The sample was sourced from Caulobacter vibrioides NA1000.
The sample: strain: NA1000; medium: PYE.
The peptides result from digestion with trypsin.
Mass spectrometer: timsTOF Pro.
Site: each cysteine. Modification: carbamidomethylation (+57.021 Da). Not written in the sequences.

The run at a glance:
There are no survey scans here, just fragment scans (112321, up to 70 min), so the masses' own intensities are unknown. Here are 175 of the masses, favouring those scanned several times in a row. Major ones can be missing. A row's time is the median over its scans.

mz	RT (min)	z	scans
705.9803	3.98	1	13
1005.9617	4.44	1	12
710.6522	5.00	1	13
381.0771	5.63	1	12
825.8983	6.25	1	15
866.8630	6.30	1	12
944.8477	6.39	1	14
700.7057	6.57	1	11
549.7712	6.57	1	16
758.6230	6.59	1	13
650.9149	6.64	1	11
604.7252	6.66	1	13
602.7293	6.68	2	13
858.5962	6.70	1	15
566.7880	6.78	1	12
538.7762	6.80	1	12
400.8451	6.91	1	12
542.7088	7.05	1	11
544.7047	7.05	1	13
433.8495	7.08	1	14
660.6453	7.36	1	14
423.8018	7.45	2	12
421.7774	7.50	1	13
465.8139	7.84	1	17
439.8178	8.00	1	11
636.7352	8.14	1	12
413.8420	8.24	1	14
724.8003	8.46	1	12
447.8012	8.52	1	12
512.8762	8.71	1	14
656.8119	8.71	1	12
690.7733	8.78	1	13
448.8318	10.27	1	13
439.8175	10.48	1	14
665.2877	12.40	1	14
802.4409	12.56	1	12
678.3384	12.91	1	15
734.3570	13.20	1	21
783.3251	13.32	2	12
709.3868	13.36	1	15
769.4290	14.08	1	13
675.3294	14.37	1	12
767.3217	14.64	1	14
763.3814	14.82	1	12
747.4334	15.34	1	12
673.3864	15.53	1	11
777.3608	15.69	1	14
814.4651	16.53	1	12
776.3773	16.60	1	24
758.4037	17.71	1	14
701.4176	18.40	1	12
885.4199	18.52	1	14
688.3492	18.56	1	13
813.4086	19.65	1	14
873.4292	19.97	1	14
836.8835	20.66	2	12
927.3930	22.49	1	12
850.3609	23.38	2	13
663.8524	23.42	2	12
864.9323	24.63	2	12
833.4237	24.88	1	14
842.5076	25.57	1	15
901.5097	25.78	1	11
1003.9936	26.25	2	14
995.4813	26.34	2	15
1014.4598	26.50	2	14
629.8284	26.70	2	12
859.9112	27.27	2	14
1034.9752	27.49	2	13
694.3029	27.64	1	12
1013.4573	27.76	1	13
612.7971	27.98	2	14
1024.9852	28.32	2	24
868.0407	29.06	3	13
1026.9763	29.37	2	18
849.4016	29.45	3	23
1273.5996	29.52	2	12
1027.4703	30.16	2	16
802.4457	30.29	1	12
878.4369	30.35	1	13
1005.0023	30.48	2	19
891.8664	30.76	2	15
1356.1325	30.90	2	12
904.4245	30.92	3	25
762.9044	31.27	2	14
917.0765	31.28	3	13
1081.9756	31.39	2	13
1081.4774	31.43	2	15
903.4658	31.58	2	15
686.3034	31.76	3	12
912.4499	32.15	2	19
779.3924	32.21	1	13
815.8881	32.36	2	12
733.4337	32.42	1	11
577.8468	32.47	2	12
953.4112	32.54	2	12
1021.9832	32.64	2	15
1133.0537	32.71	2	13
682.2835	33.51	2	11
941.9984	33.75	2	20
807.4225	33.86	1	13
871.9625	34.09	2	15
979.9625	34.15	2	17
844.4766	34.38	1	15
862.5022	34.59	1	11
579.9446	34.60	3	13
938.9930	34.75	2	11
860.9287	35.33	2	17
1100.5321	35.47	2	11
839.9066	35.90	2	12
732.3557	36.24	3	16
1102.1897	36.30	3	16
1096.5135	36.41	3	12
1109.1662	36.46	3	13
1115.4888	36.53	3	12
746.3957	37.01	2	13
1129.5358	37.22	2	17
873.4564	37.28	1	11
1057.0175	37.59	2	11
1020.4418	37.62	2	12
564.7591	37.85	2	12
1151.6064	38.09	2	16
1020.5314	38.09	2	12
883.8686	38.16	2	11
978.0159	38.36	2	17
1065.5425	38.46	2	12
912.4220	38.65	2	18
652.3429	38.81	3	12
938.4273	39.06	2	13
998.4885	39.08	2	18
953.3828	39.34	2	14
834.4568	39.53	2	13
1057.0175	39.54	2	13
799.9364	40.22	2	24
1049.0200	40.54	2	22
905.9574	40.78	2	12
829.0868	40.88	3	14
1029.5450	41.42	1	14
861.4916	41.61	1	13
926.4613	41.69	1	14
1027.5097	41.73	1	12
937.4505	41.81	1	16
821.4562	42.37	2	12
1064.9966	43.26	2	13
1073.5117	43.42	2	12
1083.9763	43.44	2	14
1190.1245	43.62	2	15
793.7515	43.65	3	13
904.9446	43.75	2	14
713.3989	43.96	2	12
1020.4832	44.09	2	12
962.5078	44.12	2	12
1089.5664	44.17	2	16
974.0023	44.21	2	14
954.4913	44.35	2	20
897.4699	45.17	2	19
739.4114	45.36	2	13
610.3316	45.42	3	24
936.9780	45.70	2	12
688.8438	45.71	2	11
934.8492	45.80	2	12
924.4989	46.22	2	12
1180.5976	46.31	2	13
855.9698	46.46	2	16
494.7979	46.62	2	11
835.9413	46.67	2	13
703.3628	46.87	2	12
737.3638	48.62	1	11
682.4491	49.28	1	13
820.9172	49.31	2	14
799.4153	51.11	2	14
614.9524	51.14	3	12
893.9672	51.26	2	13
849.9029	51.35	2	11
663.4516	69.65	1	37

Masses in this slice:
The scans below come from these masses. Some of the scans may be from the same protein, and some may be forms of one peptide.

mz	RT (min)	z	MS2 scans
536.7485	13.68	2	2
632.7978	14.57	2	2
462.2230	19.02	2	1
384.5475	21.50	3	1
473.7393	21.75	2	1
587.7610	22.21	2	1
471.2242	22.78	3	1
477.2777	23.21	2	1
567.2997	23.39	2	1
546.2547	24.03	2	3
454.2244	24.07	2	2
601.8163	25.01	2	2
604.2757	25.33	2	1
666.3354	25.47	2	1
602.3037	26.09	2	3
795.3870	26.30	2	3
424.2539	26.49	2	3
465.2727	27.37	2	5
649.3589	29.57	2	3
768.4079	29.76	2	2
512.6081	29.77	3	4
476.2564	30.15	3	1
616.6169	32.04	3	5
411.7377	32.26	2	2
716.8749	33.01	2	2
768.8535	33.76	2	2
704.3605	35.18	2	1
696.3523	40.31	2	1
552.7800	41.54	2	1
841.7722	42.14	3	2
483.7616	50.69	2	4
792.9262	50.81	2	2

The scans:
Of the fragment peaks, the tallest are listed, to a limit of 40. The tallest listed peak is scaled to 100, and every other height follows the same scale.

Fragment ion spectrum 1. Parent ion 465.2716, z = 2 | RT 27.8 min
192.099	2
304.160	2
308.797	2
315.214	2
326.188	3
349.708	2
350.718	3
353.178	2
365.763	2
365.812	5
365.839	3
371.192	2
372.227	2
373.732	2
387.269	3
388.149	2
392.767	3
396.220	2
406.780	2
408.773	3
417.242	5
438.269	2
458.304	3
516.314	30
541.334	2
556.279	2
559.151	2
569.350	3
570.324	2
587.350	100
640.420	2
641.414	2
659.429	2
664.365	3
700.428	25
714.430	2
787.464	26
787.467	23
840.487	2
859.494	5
First choice: AASIAVLRE
How sure: 99%
Identified fragments: 304.160: y2 | 350.718: y6^2 | 396.220: b5-H2O | 417.242: y3 | 516.314: y4 | 569.350: y5-H2O | 570.324: y5-NH3 | 587.350: y5 | 700.428: y6 | 787.467: y7 | 840.487: y8-H2O

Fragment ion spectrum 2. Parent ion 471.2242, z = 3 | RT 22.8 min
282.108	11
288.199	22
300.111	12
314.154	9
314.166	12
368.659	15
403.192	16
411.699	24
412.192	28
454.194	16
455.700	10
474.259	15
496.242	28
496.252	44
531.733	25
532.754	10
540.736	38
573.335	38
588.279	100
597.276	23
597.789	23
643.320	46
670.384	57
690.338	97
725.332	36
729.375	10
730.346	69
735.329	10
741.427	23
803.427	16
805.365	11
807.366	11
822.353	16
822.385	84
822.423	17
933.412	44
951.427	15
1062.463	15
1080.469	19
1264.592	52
First choice: FAIEEPHSDNPR
How sure: 99%
Identified fragments: 411.699: y7^2 | 531.733: y9-H2O^2 | 540.736: y9^2 | 588.279: y5 | 597.276: y10^2 | 725.332: y6 | 805.365: y7-NH3 | 822.385: y7 | 933.412: y8-H2O | 951.427: y8 | 1062.463: y9-H2O | 1080.469: y9 | 1264.592: y11

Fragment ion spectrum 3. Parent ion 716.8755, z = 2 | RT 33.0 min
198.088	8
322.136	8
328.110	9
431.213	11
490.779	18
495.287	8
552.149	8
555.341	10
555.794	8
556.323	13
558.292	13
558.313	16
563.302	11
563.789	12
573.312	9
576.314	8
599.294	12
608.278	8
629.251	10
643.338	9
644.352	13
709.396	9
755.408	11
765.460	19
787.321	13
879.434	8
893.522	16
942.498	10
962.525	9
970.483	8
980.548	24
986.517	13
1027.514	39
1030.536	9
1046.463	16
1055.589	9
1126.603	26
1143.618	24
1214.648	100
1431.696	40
First choice: ALDVRPLQSYAAE
How sure: 99%
Identified fragments: 490.779: b9^2 | 558.292: y10-H2O^2 | 563.302: b10-H2O^2 | 563.789: b10-NH3^2 | 643.338: b12^2 | 765.460: b7 | 893.522: b8 | 962.525: b9-H2O | 980.548: b9 | 1126.603: b10-NH3 | 1143.618: b10 | 1214.648: b11

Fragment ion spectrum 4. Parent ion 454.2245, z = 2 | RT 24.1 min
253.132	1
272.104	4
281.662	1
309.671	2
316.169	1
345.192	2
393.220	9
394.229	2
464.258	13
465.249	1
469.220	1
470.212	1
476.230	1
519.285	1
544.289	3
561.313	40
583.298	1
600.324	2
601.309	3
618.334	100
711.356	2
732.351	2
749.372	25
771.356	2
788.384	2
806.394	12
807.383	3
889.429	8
First choice: TGMGPAFAR
How sure: 99%
Identified fragments: 272.104: b3-H2O | 309.671: y6^2 | 393.220: y3 | 464.258: y4 | 544.289: y5-NH3 | 561.313: y5 | 601.309: y6-NH3 | 618.334: y6 | 732.351: y7-NH3 | 749.372: y7 | 806.394: y8

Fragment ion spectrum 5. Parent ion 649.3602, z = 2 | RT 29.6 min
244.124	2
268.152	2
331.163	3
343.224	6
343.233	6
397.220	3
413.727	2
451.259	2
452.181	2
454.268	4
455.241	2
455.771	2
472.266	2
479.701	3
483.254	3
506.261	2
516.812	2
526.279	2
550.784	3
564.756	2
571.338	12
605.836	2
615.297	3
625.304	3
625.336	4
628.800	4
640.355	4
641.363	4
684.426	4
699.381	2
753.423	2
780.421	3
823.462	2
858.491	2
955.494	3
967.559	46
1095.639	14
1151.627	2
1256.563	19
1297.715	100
First choice: SDKPWIVEPVK
How sure: 99%
Identified fragments: 331.163: b3 | 343.233: y3 | 397.220: PWI internal | 413.727: b7^2 | 454.268: y4-H2O | 571.338: y5 | 605.836: y10^2 | 625.336: PWIVE internal | 640.355: precursor-H2O^2 | 684.426: y6 | 955.494: b8 | 967.559: y8 | 1095.639: y9 | 1151.627: b10 | 1297.715: precursor

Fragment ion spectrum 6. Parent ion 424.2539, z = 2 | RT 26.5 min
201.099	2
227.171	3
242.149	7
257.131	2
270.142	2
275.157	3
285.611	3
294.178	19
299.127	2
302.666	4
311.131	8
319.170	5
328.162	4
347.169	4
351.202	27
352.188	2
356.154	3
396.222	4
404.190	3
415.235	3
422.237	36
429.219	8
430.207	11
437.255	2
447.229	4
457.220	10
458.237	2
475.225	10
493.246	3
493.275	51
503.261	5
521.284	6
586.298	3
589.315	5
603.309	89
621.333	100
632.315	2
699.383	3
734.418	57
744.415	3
First choice: LLQAAGFK
How sure: 99%
Identified fragments: 227.171: b2 | 242.149: LQ internal | 294.178: y2 | 328.162: QAAG internal | 347.169: AAGF internal | 351.202: y3 | 422.237: y4 | 493.275: y5 | 621.333: y6 | 734.418: y7

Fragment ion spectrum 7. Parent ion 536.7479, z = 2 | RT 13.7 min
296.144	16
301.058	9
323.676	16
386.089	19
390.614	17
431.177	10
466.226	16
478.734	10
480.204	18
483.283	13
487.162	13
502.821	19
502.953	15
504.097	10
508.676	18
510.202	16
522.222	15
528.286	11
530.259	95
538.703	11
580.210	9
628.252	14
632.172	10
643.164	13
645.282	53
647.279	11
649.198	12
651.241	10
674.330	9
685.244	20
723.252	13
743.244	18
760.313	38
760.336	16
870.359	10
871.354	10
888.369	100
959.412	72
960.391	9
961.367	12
First choice: IAGADDPDNGK
How sure: 99%
Identified fragments: 480.204: y10^2 | 530.259: y5 | 628.252: y6-NH3 | 645.282: y6 | 760.313: y7 | 870.359: y9-H2O | 871.354: y9-NH3 | 888.369: y9 | 959.412: y10

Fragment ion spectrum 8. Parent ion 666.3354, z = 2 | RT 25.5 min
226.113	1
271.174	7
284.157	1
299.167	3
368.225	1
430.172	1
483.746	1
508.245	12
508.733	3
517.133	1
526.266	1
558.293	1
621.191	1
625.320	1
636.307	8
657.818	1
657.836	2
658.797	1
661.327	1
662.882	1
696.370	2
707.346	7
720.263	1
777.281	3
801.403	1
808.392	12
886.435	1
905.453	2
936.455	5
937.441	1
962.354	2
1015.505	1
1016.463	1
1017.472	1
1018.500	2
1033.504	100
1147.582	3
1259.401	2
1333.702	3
First choice: AGGLPQTAQGFRE
How sure: 99%
Identified fragments: 271.174: a4 | 299.167: b4 | 508.245: y4 | 508.733: y9-NH3^2 | 625.320: b7 | 636.307: y5 | 657.818: precursor-NH3^2 | 696.370: b8 | 707.346: y6 | 808.392: y7 | 936.455: y8 | 1015.505: y9-H2O | 1016.463: y9-NH3 | 1017.472: y9-NH3 13C | 1033.504: y9

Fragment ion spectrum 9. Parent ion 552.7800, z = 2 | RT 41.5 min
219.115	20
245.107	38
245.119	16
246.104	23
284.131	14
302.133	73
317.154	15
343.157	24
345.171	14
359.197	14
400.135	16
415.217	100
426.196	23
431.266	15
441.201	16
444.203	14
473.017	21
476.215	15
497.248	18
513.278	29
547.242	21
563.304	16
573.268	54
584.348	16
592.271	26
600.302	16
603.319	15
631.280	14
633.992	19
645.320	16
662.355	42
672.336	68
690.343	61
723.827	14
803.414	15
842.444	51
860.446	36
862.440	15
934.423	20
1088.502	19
First choice: FAGVDTVLGPE
How sure: 90%
Identified fragments: 302.133: y3 | 343.157: AGVD internal | 415.217: y4 | 573.268: b6-H2O | 672.336: b7-H2O | 690.343: b7 | 842.444: b9-H2O | 860.446: b9

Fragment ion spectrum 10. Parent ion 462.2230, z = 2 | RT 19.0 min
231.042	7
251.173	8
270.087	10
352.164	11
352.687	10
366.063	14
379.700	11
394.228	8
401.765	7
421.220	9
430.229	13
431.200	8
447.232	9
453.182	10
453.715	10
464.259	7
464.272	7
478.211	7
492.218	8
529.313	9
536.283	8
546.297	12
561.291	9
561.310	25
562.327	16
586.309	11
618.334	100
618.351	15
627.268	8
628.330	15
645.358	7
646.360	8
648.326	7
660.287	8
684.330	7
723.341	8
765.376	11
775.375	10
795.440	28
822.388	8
Relative to scan 4, the neutral mass is about 16.00 Da heavier. Recurring here: scan 4's y4, y5 and y6. Moved by the same mass: scan 4's y7 to 765.376, y8 to 822.388.
First choice: TGM[Oxidation]GPAFAR
How sure: 99%
Identified fragments: 447.232: y4-NH3 | 453.715: precursor-NH3^2 | 464.259: y4 | 561.310: y5 | 618.334: y6 | 660.287: b7-H2O | 765.376: y7 | 822.388: y8

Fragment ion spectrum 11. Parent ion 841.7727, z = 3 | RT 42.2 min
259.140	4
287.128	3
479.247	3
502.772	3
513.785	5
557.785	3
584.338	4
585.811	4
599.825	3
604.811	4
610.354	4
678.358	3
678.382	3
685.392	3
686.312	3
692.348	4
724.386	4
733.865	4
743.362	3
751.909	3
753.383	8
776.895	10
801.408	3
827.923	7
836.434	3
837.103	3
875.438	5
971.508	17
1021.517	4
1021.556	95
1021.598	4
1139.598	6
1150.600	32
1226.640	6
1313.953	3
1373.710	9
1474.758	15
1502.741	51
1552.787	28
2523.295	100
First choice: LKNDITGGATPASFEPSIDYVVTK
How sure: 90%
Identified fragments: 502.772: y9-NH3^2 | 584.338: b5 | 604.811: b13-H2O^2 | 678.358: b14-H2O^2 | 685.392: b6 | 724.386: y6 | 743.362: b15-NH3^2 | 776.895: y14^2 | 971.508: b10 | 1021.556: y9 | 1139.598: b12 | 1150.600: y10 | 1226.640: b13 | 1373.710: b14 | 1474.758: a15 | 1502.741: b15 | 1552.787: y14 | 2523.295: precursor

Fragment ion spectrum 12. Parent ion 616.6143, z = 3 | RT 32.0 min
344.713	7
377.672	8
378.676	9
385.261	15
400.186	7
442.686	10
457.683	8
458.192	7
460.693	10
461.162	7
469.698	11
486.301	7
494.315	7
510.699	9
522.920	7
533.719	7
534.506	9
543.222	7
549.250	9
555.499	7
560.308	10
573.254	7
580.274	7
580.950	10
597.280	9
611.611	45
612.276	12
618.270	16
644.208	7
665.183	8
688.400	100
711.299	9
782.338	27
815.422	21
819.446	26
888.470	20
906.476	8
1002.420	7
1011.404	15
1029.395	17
First choice: AGVHSGDSACSMPPFSLK
How sure: 90%
Identified fragments: 688.400: y6 | 711.299: b8 | 782.338: b9 | 819.446: y7 | 888.470: y8-H2O | 906.476: y8 | 1011.404: b11-H2O | 1029.395: b11

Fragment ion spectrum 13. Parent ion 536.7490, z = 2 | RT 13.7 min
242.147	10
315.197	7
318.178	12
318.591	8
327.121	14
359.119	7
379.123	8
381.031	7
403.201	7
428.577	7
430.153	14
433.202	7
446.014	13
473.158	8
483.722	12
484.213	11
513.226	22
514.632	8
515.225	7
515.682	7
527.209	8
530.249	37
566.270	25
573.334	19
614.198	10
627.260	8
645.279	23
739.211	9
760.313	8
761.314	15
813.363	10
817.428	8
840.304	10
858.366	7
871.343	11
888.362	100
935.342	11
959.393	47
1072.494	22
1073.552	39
Same precursor as scan 7 and at about the same time. Recurring here: scan 7's y5, y6, y7, y9 and y10.
First choice: IAGADDPDNGK
How sure: 99%
Identified fragments: 242.147: b3 | 318.178: y3 | 359.119: GADD internal | 433.202: y4 | 513.226: y5-NH3 | 530.249: y5 | 627.260: y6-H2O | 645.279: y6 | 760.313: y7 | 871.343: y9-NH3 | 888.362: y9 | 959.393: y10

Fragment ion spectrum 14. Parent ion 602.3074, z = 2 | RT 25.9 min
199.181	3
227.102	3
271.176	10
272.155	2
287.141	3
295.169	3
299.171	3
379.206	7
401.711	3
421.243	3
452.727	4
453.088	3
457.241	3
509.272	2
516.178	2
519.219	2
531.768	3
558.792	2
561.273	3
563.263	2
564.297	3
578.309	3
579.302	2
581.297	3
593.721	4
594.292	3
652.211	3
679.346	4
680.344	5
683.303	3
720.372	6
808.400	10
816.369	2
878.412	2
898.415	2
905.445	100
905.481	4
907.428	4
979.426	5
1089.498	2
Relative to scan 8, the neutral mass is about 128.06 Da lighter. Recurring here: that scan's b4. Moved by the same mass: that scan's y8 to 808.400 (y7 here), y9 to 905.445 (y8 here).
First choice: AGGLPQ[Deamidated]TAQGFR
How sure: 75%
Alternative assignments: something unlisted 25%
Identified fragments: 227.102: PQ[Deamidated] internal | 271.176: a4 | 299.171: b4 | 379.206: y3 | 561.273: y5-NH3 | 578.309: y5 | 679.346: y6 | 808.400: y7 | 905.445: y8

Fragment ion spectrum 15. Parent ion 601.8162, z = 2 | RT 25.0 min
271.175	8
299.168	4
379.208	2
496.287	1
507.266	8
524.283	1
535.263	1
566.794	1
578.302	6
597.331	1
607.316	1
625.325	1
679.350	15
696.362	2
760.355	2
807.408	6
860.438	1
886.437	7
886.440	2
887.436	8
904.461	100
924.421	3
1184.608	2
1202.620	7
Compared with scan 8, the neutral mass is about 129.04 Da lighter. Recurring here: scan 8's b4, b7 and b8. Moved by the same mass: scan 8's y4 to 379.208 (y3 here), y5 to 507.266 (y4 here), y6 to 578.302 (y5 here), y7 to 679.350 (y6 here), y8 to 807.408 (y7 here).
First choice: AGGLPQTAQGFR
How sure: 99%
Identified fragments: 271.175: a4 | 299.168: b4 | 379.208: y3 | 496.287: a6 | 507.266: y4 | 524.283: b6 | 578.302: y5 | 597.331: a7 | 607.316: b7-H2O | 625.325: b7 | 679.350: y6 | 696.362: b8 | 807.408: y7 | 887.436: y8-NH3 | 904.461: y8 | 1202.620: precursor

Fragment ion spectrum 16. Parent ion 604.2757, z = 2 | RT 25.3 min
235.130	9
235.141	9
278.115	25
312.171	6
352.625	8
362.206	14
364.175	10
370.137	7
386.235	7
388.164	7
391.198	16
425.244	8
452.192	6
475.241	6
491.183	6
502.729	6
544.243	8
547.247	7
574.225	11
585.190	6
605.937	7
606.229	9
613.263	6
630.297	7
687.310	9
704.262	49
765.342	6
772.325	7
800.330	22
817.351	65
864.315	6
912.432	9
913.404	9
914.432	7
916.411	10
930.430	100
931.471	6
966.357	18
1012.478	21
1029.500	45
First choice: DKADNCIIVC
How sure: 99%
Identified fragments: 278.115: y2 | 388.164: NCI internal | 391.198: y3 | 544.243: b5 | 704.262: b6 | 800.330: b7-NH3 | 817.351: b7 | 912.432: b8-H2O | 913.404: b8-NH3 | 930.430: b8 | 1012.478: b9-NH3 | 1029.500: b9

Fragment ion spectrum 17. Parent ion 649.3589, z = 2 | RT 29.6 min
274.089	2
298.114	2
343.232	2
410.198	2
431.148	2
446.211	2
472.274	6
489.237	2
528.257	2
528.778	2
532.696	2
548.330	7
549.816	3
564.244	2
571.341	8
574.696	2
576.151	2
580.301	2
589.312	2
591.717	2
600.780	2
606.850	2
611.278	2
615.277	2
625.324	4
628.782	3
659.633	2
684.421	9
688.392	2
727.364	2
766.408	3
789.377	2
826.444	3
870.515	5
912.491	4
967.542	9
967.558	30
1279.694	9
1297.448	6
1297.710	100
The same precursor as scan 5 and at about the same time. Shared peaks include that scan's y3, y5, y6 and y8.
First choice: SDKPWIVEPVK
How sure: 99%
Identified fragments: 343.232: y3 | 410.198: b4-H2O | 472.274: y4 | 548.330: y9^2 | 571.341: y5 | 684.421: y6 | 727.364: b6 | 826.444: b7 | 870.515: y7 | 967.558: y8 | 1297.710: precursor

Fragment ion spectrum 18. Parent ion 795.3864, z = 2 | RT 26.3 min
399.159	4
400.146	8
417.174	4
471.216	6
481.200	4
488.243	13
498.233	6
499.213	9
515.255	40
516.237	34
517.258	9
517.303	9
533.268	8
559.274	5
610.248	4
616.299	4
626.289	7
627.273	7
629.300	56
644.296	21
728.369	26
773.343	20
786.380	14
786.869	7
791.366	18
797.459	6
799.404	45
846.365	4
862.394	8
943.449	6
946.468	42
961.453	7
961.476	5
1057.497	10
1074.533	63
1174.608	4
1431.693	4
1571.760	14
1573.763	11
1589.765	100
First choice: TGGSNVQFAVNPADGR
How sure: 99%
Identified fragments: 399.159: b5-H2O | 400.146: b5-NH3 | 417.174: b5 | 488.243: a6 | 498.233: b6-H2O | 499.213: b6-NH3 | 515.255: y5 | 516.237: b6 | 616.299: a7 | 626.289: b7-H2O | 627.273: b7-NH3 | 629.300: y6 | 644.296: b7 | 728.369: y7 | 773.343: b8-H2O | 786.380: precursor-H2O^2 | 786.869: precursor-NH3^2 | 791.366: b8 | 799.404: y8 | 862.394: b9 | 943.449: b10-H2O | 946.468: y9 | 961.476: b10 | 1057.497: b11-H2O | 1074.533: y10 | 1431.693: y14 | 1589.765: precursor

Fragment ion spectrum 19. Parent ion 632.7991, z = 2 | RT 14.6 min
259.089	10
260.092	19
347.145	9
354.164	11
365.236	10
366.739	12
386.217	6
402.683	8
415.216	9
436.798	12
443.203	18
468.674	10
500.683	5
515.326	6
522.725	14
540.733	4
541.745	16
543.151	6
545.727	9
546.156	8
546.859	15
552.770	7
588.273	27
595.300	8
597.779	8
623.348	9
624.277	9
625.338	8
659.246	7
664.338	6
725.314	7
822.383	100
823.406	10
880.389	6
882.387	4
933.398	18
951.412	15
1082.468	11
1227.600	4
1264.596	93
Against scan 2, the neutral mass is about 147.07 Da lighter. The peaks in common include that scan's y5, y7, y8 and y9^2.
First choice: AIEEPHSDNPR
How sure: 99%
Identified fragments: 354.164: y6-H2O^2 | 386.217: y3 | 540.733: y9^2 | 588.273: y5 | 624.277: precursor-NH3^2 | 822.383: y7 | 951.412: y8 | 1264.596: precursor

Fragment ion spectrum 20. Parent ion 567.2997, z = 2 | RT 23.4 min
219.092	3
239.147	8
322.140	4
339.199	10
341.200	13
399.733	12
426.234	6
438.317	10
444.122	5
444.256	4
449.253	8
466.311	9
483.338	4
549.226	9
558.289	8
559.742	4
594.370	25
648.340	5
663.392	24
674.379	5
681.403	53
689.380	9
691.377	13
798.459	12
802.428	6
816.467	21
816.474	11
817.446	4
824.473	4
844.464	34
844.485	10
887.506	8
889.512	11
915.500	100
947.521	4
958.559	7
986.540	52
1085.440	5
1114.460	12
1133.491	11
Relative to scan 3, the neutral mass is about 299.15 Da lighter. Shifted by that mass, divided by the ion's charge: scan 3's b7 to 466.311 (b4 here), b8 to 594.370 (b5 here), b9 to 681.403 (b6 here), b9^2 to 341.200 (b6^2 here), b10 to 844.464 (b7 here).
First choice: VRPLQSYAAE
How sure: 99%
Identified fragments: 239.147: b2-NH3 | 322.140: SYA internal | 339.199: PLQ internal | 341.200: b6^2 | 426.234: PLQS internal | 438.317: a4 | 449.253: b8-H2O^2 | 466.311: b4 | 558.289: precursor-H2O^2 | 594.370: b5 | 663.392: b6-H2O | 681.403: b6 | 816.467: a7 | 844.464: b7 | 887.506: a8 | 915.500: b8 | 986.540: b9

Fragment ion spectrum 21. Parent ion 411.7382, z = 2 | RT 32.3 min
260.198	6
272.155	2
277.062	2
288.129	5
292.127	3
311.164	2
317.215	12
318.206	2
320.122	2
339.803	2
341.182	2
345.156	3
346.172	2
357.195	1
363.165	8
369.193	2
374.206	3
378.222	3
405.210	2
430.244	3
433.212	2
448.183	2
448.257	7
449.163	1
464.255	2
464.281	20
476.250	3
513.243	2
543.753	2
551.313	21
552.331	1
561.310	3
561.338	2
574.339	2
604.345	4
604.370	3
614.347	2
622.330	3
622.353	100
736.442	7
First choice: SLASFGLK
How sure: 99%
Identified fragments: 260.198: y2 | 272.155: b3 | 292.127: SFG internal | 317.215: y3 | 341.182: b4-H2O | 363.165: ASFG internal | 405.210: SFGL internal | 464.281: y4 | 551.313: y5 | 604.345: y6-H2O | 622.353: y6

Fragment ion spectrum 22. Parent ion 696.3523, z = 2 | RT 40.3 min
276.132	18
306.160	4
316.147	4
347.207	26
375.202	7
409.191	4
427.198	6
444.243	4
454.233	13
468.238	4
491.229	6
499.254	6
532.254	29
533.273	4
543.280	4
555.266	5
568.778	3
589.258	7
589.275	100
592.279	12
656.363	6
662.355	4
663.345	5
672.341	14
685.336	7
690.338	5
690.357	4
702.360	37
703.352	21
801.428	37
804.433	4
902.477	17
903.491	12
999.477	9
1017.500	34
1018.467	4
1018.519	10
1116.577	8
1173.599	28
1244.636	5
Compared with scan 9, the neutral mass is about 287.14 Da heavier. The peaks in common include that scan's b7. Shifted by that mass: that scan's y3 to 589.275 (y5 here), y4 to 702.360 (y6 here).
First choice: FAGVDTVLGPEMR
How sure: 99%
Identified fragments: 276.132: b3 | 306.160: y2 | 316.147: VDT internal | 347.207: a4 | 375.202: b4 | 532.254: y4 | 589.275: y5 | 672.341: b7-H2O | 685.336: y6-NH3 | 690.338: b7 | 702.360: y6 | 801.428: y7 | 902.477: y8 | 1017.500: y9 | 1116.577: y10 | 1173.599: y11 | 1244.636: y12

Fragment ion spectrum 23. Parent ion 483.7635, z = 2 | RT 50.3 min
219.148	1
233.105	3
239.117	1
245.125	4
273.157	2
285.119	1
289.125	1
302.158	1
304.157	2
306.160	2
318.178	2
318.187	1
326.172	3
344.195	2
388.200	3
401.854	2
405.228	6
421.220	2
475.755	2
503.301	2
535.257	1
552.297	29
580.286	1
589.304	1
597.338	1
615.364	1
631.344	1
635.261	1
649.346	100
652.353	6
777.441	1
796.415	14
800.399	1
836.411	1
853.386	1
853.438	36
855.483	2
First choice: IGFPFVMR
How sure: 99%
Identified fragments: 306.160: y2 | 318.178: b3 | 344.195: PFV internal | 388.200: y3-NH3 | 405.228: y3 | 552.297: y4 | 649.346: y5 | 796.415: y6 | 836.411: y7-NH3 | 853.438: y7

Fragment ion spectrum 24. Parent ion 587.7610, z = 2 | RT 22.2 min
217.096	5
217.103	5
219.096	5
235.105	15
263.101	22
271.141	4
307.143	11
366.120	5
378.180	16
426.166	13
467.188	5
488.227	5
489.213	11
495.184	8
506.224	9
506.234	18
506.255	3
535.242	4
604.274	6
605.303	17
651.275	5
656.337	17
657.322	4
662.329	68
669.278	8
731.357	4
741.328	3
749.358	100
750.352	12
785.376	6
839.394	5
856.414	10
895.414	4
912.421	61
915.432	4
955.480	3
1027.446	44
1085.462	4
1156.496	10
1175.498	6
First choice: FDYSGVQACK
How sure: 99%
Identified fragments: 235.105: a2 | 263.101: b2 | 307.143: y2 | 378.180: y3 | 426.166: b3 | 488.227: y4-H2O | 489.213: y4-NH3 | 495.184: b4-H2O | 506.234: y4 | 605.303: y5 | 651.275: b6-H2O | 662.329: y6 | 669.278: b6 | 731.357: y7-H2O | 749.358: y7 | 912.421: y8 | 1027.446: y9

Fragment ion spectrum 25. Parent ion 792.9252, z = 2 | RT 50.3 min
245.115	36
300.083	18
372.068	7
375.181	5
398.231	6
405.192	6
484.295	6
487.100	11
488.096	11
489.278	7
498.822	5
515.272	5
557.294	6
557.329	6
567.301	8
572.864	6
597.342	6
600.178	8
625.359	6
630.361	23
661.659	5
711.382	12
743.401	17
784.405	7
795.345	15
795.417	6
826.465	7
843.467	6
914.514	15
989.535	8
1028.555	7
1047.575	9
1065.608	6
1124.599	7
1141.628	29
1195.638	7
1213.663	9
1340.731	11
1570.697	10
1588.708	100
First choice: FQQLLNGLNIAQPE
How sure: 90%
Identified fragments: 245.115: y2 | 557.294: y5 | 630.361: b5 | 914.514: b8 | 1028.555: b9 | 1124.599: b10-NH3 | 1141.628: b10 | 1195.638: b11-NH3 | 1340.731: b12

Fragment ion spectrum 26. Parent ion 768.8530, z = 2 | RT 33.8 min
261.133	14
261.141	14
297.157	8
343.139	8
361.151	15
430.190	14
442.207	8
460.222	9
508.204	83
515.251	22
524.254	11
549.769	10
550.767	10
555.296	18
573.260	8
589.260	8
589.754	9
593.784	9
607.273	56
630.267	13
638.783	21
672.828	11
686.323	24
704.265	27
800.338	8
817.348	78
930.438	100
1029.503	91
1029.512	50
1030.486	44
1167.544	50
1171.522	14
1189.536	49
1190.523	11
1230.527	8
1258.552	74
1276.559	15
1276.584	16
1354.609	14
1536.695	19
Relative to scan 16, the neutral mass is about 329.15 Da heavier. Shared peaks include scan 16's b6, b7, b8 and b9. Shifted by that mass: that scan's y2 to 607.273 (y5 here).
First choice: DKADNCIIVCSIE
How sure: 99%
Identified fragments: 261.141: y2 | 297.157: b3-H2O | 343.139: CSI-H2O internal | 361.151: CSI internal | 430.190: b4 | 460.222: IVCS internal | 508.204: y4 | 515.251: b9^2 | 589.260: y5-H2O | 607.273: y5 | 630.267: b11-NH3^2 | 638.783: b11^2 | 686.323: b12-H2O^2 | 704.265: b6 | 817.348: b7 | 930.438: b8 | 1029.503: b9 | 1171.522: b10-H2O | 1189.536: b10 | 1258.552: b11-H2O | 1276.559: b11 | 1536.695: precursor

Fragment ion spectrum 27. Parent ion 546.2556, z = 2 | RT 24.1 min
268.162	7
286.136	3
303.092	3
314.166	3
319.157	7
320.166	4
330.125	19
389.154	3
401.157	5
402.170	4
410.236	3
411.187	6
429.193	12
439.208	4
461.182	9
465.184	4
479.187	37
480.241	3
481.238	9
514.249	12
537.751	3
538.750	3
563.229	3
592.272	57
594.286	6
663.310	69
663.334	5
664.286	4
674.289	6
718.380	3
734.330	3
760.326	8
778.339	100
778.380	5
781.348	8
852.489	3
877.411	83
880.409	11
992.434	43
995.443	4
First choice: VDVDALCDGK
How sure: 99%
Identified fragments: 286.136: VDA internal | 314.166: b3 | 319.157: y3 | 330.125: DVD internal | 411.187: b4-H2O | 429.193: b4 | 439.208: y8^2 | 461.182: y4-H2O | 479.187: y4 | 537.751: precursor-NH3^2 | 592.272: y5 | 663.310: y6 | 760.326: y7-H2O | 778.339: y7 | 877.411: y8 | 992.434: y9

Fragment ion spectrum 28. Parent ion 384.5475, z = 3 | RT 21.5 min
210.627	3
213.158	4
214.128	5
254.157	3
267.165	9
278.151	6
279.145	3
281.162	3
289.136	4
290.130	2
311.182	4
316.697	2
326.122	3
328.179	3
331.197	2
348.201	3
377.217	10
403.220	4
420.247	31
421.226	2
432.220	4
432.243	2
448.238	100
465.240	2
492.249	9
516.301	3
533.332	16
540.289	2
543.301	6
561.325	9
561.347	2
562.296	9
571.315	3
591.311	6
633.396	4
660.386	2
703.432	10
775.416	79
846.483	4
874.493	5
First choice: GRPHIVDVMK
How sure: 99%
Identified fragments: 213.158: IV internal | 214.128: b2 | 254.157: RP internal | 278.151: y2 | 281.162: b5^2 | 311.182: b3 | 348.201: PHI internal | 377.217: y3 | 421.226: y7^2 | 448.238: b4 | 465.240: HIVD internal | 492.249: y4 | 543.301: b5-H2O | 561.325: b5 | 562.296: PHIVD internal | 591.311: y5 | 660.386: b6 | 775.416: b7 | 846.483: a8 | 874.493: b8

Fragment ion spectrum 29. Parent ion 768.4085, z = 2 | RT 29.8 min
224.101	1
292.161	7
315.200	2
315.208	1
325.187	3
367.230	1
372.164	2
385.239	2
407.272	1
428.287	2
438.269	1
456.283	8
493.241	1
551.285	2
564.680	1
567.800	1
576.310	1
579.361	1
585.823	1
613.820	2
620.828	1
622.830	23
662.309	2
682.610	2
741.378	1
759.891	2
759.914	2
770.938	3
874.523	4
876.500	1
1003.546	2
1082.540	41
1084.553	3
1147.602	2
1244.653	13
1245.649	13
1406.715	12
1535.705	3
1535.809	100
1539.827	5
First choice: KYPGSEPLLTTAMK
How sure: 75%
Alternative assignments: something unlisted 25%
Identified fragments: 292.161: b2 | 551.285: y5 | 613.820: y12-H2O^2 | 620.828: b12-H2O^2 | 622.830: y12^2 | 662.309: b6 | 759.891: precursor-NH3^2 | 1003.546: y9 | 1147.602: y11 | 1244.653: y12 | 1245.649: y12 13C | 1535.809: precursor

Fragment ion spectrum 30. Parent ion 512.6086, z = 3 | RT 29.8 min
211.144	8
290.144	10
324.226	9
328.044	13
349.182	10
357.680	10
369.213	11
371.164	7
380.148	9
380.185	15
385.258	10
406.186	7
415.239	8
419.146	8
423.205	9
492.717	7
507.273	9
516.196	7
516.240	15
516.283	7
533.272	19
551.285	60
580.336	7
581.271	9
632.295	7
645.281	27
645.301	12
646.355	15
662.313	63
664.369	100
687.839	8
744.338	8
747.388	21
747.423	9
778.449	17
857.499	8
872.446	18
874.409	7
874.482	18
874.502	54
First choice: KYPGSEPLLTTAMK
How sure: 90%
Identified fragments: 211.144: PL internal | 324.226: PLL internal | 380.185: b7^2 | 516.240: b5-NH3 | 533.272: b5 | 551.285: y5 | 645.281: b6-NH3 | 646.355: y6-H2O | 662.313: b6 | 664.369: y6 | 872.446: b8 | 874.502: y8

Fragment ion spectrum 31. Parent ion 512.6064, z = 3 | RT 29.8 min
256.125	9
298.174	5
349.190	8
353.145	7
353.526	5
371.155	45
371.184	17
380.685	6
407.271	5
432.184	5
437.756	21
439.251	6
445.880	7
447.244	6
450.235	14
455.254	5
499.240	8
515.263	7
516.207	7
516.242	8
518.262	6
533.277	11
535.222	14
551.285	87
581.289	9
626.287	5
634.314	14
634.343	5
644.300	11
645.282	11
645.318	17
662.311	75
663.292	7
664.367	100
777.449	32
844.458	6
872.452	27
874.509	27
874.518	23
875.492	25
Same precursor as scan 30 and at about the same time. Recurring here: that scan's b5, b6, b8, y5, y6 and y8.
First choice: KYPGSEPLLTTAMK
How sure: 99%
Identified fragments: 349.190: y3 | 371.155: PGSE internal | 371.184: b7-H2O^2 | 437.756: y8^2 | 450.235: y4 | 515.263: b5-H2O | 516.242: b5-NH3 | 533.277: b5 | 551.285: y5 | 581.289: PGSEPL internal | 634.314: a6 | 644.300: b6-H2O | 645.282: b6-NH3 | 662.311: b6 | 664.367: y6 | 777.449: y7 | 844.458: a8 | 872.452: b8 | 874.509: y8

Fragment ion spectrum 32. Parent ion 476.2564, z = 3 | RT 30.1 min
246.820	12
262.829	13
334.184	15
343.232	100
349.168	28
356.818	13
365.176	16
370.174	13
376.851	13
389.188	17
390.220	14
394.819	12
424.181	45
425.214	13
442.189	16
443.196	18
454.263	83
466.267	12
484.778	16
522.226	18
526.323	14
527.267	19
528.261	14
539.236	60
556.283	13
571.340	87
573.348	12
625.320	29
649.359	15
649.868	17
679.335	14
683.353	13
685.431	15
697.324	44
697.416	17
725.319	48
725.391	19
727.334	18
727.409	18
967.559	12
Against scan 5, this peptide measures about 129.04 Da heavier. Recurring here: that scan's y3, y5 and y8.
First choice: ESDKPWIVEPVK
How sure: 90%
Identified fragments: 343.232: y3 | 442.189: b4-H2O | 454.263: y4-H2O | 539.236: b5-H2O | 571.340: y5 | 649.359: y11^2 | 725.319: b6-H2O | 967.559: y8

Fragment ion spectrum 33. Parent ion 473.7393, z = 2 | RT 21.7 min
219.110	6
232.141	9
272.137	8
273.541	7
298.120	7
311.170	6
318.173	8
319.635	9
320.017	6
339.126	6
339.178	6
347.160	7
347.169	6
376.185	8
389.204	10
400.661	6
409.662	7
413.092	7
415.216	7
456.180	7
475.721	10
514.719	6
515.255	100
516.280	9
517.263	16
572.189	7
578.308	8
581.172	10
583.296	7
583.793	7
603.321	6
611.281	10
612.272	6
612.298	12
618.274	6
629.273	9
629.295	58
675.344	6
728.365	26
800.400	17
Relative to scan 18, the neutral mass is about 643.29 Da lighter. The peaks in common include that scan's y5, y6 and y7.
First choice: FAVNPADGR
How sure: 99%
Identified fragments: 219.110: b2 | 232.141: y2 | 311.170: VNP internal | 347.169: y3 | 515.255: y5 | 583.296: b6-NH3 | 611.281: y6-H2O | 612.272: y6-NH3 | 629.295: y6 | 728.365: y7

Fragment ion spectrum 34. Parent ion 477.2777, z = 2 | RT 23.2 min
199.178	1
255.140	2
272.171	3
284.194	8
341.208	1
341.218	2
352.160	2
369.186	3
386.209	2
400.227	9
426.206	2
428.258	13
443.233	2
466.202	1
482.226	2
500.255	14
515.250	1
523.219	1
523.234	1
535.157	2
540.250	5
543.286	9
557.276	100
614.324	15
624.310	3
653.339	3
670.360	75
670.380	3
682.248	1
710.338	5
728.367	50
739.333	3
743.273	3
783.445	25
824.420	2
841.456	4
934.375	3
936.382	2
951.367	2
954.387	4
First choice: AVILGGGPNR
How sure: 98%
Identified fragments: 284.194: b3 | 369.186: y3-NH3 | 386.209: y3 | 426.206: y4-NH3 | 443.233: y4 | 500.255: y5 | 540.250: y6-NH3 | 557.276: y6 | 653.339: y7-NH3 | 670.360: y7 | 783.445: y8
Another precursor seems to contribute: LINADGVPR (2+), giving 272.171: y2 | 341.218: b3 | 428.258: y4 | 543.286: y5 | 614.324: y6 | 728.367: y7

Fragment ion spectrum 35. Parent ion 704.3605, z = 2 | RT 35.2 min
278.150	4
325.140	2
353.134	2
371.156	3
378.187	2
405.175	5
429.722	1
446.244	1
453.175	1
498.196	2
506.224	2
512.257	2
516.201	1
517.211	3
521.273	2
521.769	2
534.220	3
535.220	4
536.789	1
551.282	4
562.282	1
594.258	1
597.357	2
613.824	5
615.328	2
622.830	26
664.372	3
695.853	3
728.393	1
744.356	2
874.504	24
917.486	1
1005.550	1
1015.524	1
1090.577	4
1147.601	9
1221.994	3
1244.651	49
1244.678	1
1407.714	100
Compared with scan 31, this peptide measures about 128.09 Da lighter. The peaks in common include scan 31's y5, y6 and y8. Shifted by that mass: that scan's b5 to 405.175 (b4 here), b6 to 534.220 (b5 here), b8 to 744.356 (b7 here).
First choice: YPGSEPLLTTAMK
How sure: 99%
Identified fragments: 278.150: y2 | 371.156: PGSE internal | 405.175: b4 | 506.224: a5 | 516.201: b5-H2O | 534.220: b5 | 536.789: y10-H2O^2 | 551.282: y5 | 597.357: PLLTTA internal | 613.824: y12-H2O^2 | 622.830: y12^2 | 664.372: y6 | 695.853: precursor-NH3^2 | 744.356: b7 | 874.504: y8 | 1090.577: y10 | 1147.601: y11 | 1244.651: y12 | 1407.714: precursor

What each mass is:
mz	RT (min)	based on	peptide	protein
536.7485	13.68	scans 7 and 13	IAGADDPDNGK	carB
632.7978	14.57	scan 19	AIEEPHSDNPR	carB
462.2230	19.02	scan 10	TGM[Oxidation]GPAFAR	carB
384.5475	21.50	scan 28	GRPHIVDVMK	carB
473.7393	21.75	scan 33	FAVNPADGR	carB
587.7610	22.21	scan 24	FDYSGVQACK	carB
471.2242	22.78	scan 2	FAIEEPHSDNPR	carB
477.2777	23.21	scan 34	AVILGGGPNR	carB
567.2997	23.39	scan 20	VRPLQSYAAE	carB
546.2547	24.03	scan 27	VDVDALCDGK	carB
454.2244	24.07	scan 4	TGMGPAFAR	carB
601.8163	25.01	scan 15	AGGLPQTAQGFR	carB
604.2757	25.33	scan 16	DKADNCIIVC	carB
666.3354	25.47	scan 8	AGGLPQTAQGFRE	carB
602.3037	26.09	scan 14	AGGLPQ[Deamidated]TAQGFR (uncertain)	carB, if the peptide is right
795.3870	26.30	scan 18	TGGSNVQFAVNPADGR	carB
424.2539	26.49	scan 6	LLQAAGFK	carB
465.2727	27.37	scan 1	AASIAVLRE	carB
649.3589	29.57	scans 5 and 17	SDKPWIVEPVK	carB
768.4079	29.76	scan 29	KYPGSEPLLTTAMK (uncertain)	carB, if the peptide is right
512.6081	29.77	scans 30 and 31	KYPGSEPLLTTAMK	carB
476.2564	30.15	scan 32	ESDKPWIVEPVK	carB
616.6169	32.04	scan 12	AGVHSGDSACSMPPFSLK	carB
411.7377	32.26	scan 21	SLASFGLK	carB
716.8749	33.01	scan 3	ALDVRPLQSYAAE	carB
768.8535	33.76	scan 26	DKADNCIIVCSIE	carB
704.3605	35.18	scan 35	YPGSEPLLTTAMK	carB
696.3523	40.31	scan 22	FAGVDTVLGPEMR	carB
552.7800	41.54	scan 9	FAGVDTVLGPE	carB
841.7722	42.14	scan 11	LKNDITGGATPASFEPSIDYVVTK	carB
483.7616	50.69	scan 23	IGFPFVMR	carB
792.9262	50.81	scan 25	FQQLLNGLNIAQPE	carB

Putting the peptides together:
- Scans 1, 2, 3, 4, 5, 6, 7, 8, 9, 10, 11, 12, 13, 15, 16, 17, 18, 19, 20, 21, 22, 23, 24, 25, 26, 27, 28, 30, 31, 32, 33, 34 and 35: 29 peptides of Carbamoyl phosphate synthase large chain (carB, Q9A4D6). These scans cover residues 26-35, 223-235, 266-274, 279-294, 335-358, 366-379, 414-424, 481-493, 570-579, 690-703, 720-727, 774-783, 797-814, 842-853, 890-897, 916-928, 944-952, 977-996, 1023-1032 and 1087-1099 of its 1099 residues. Scans 14 and 29 may belong here too.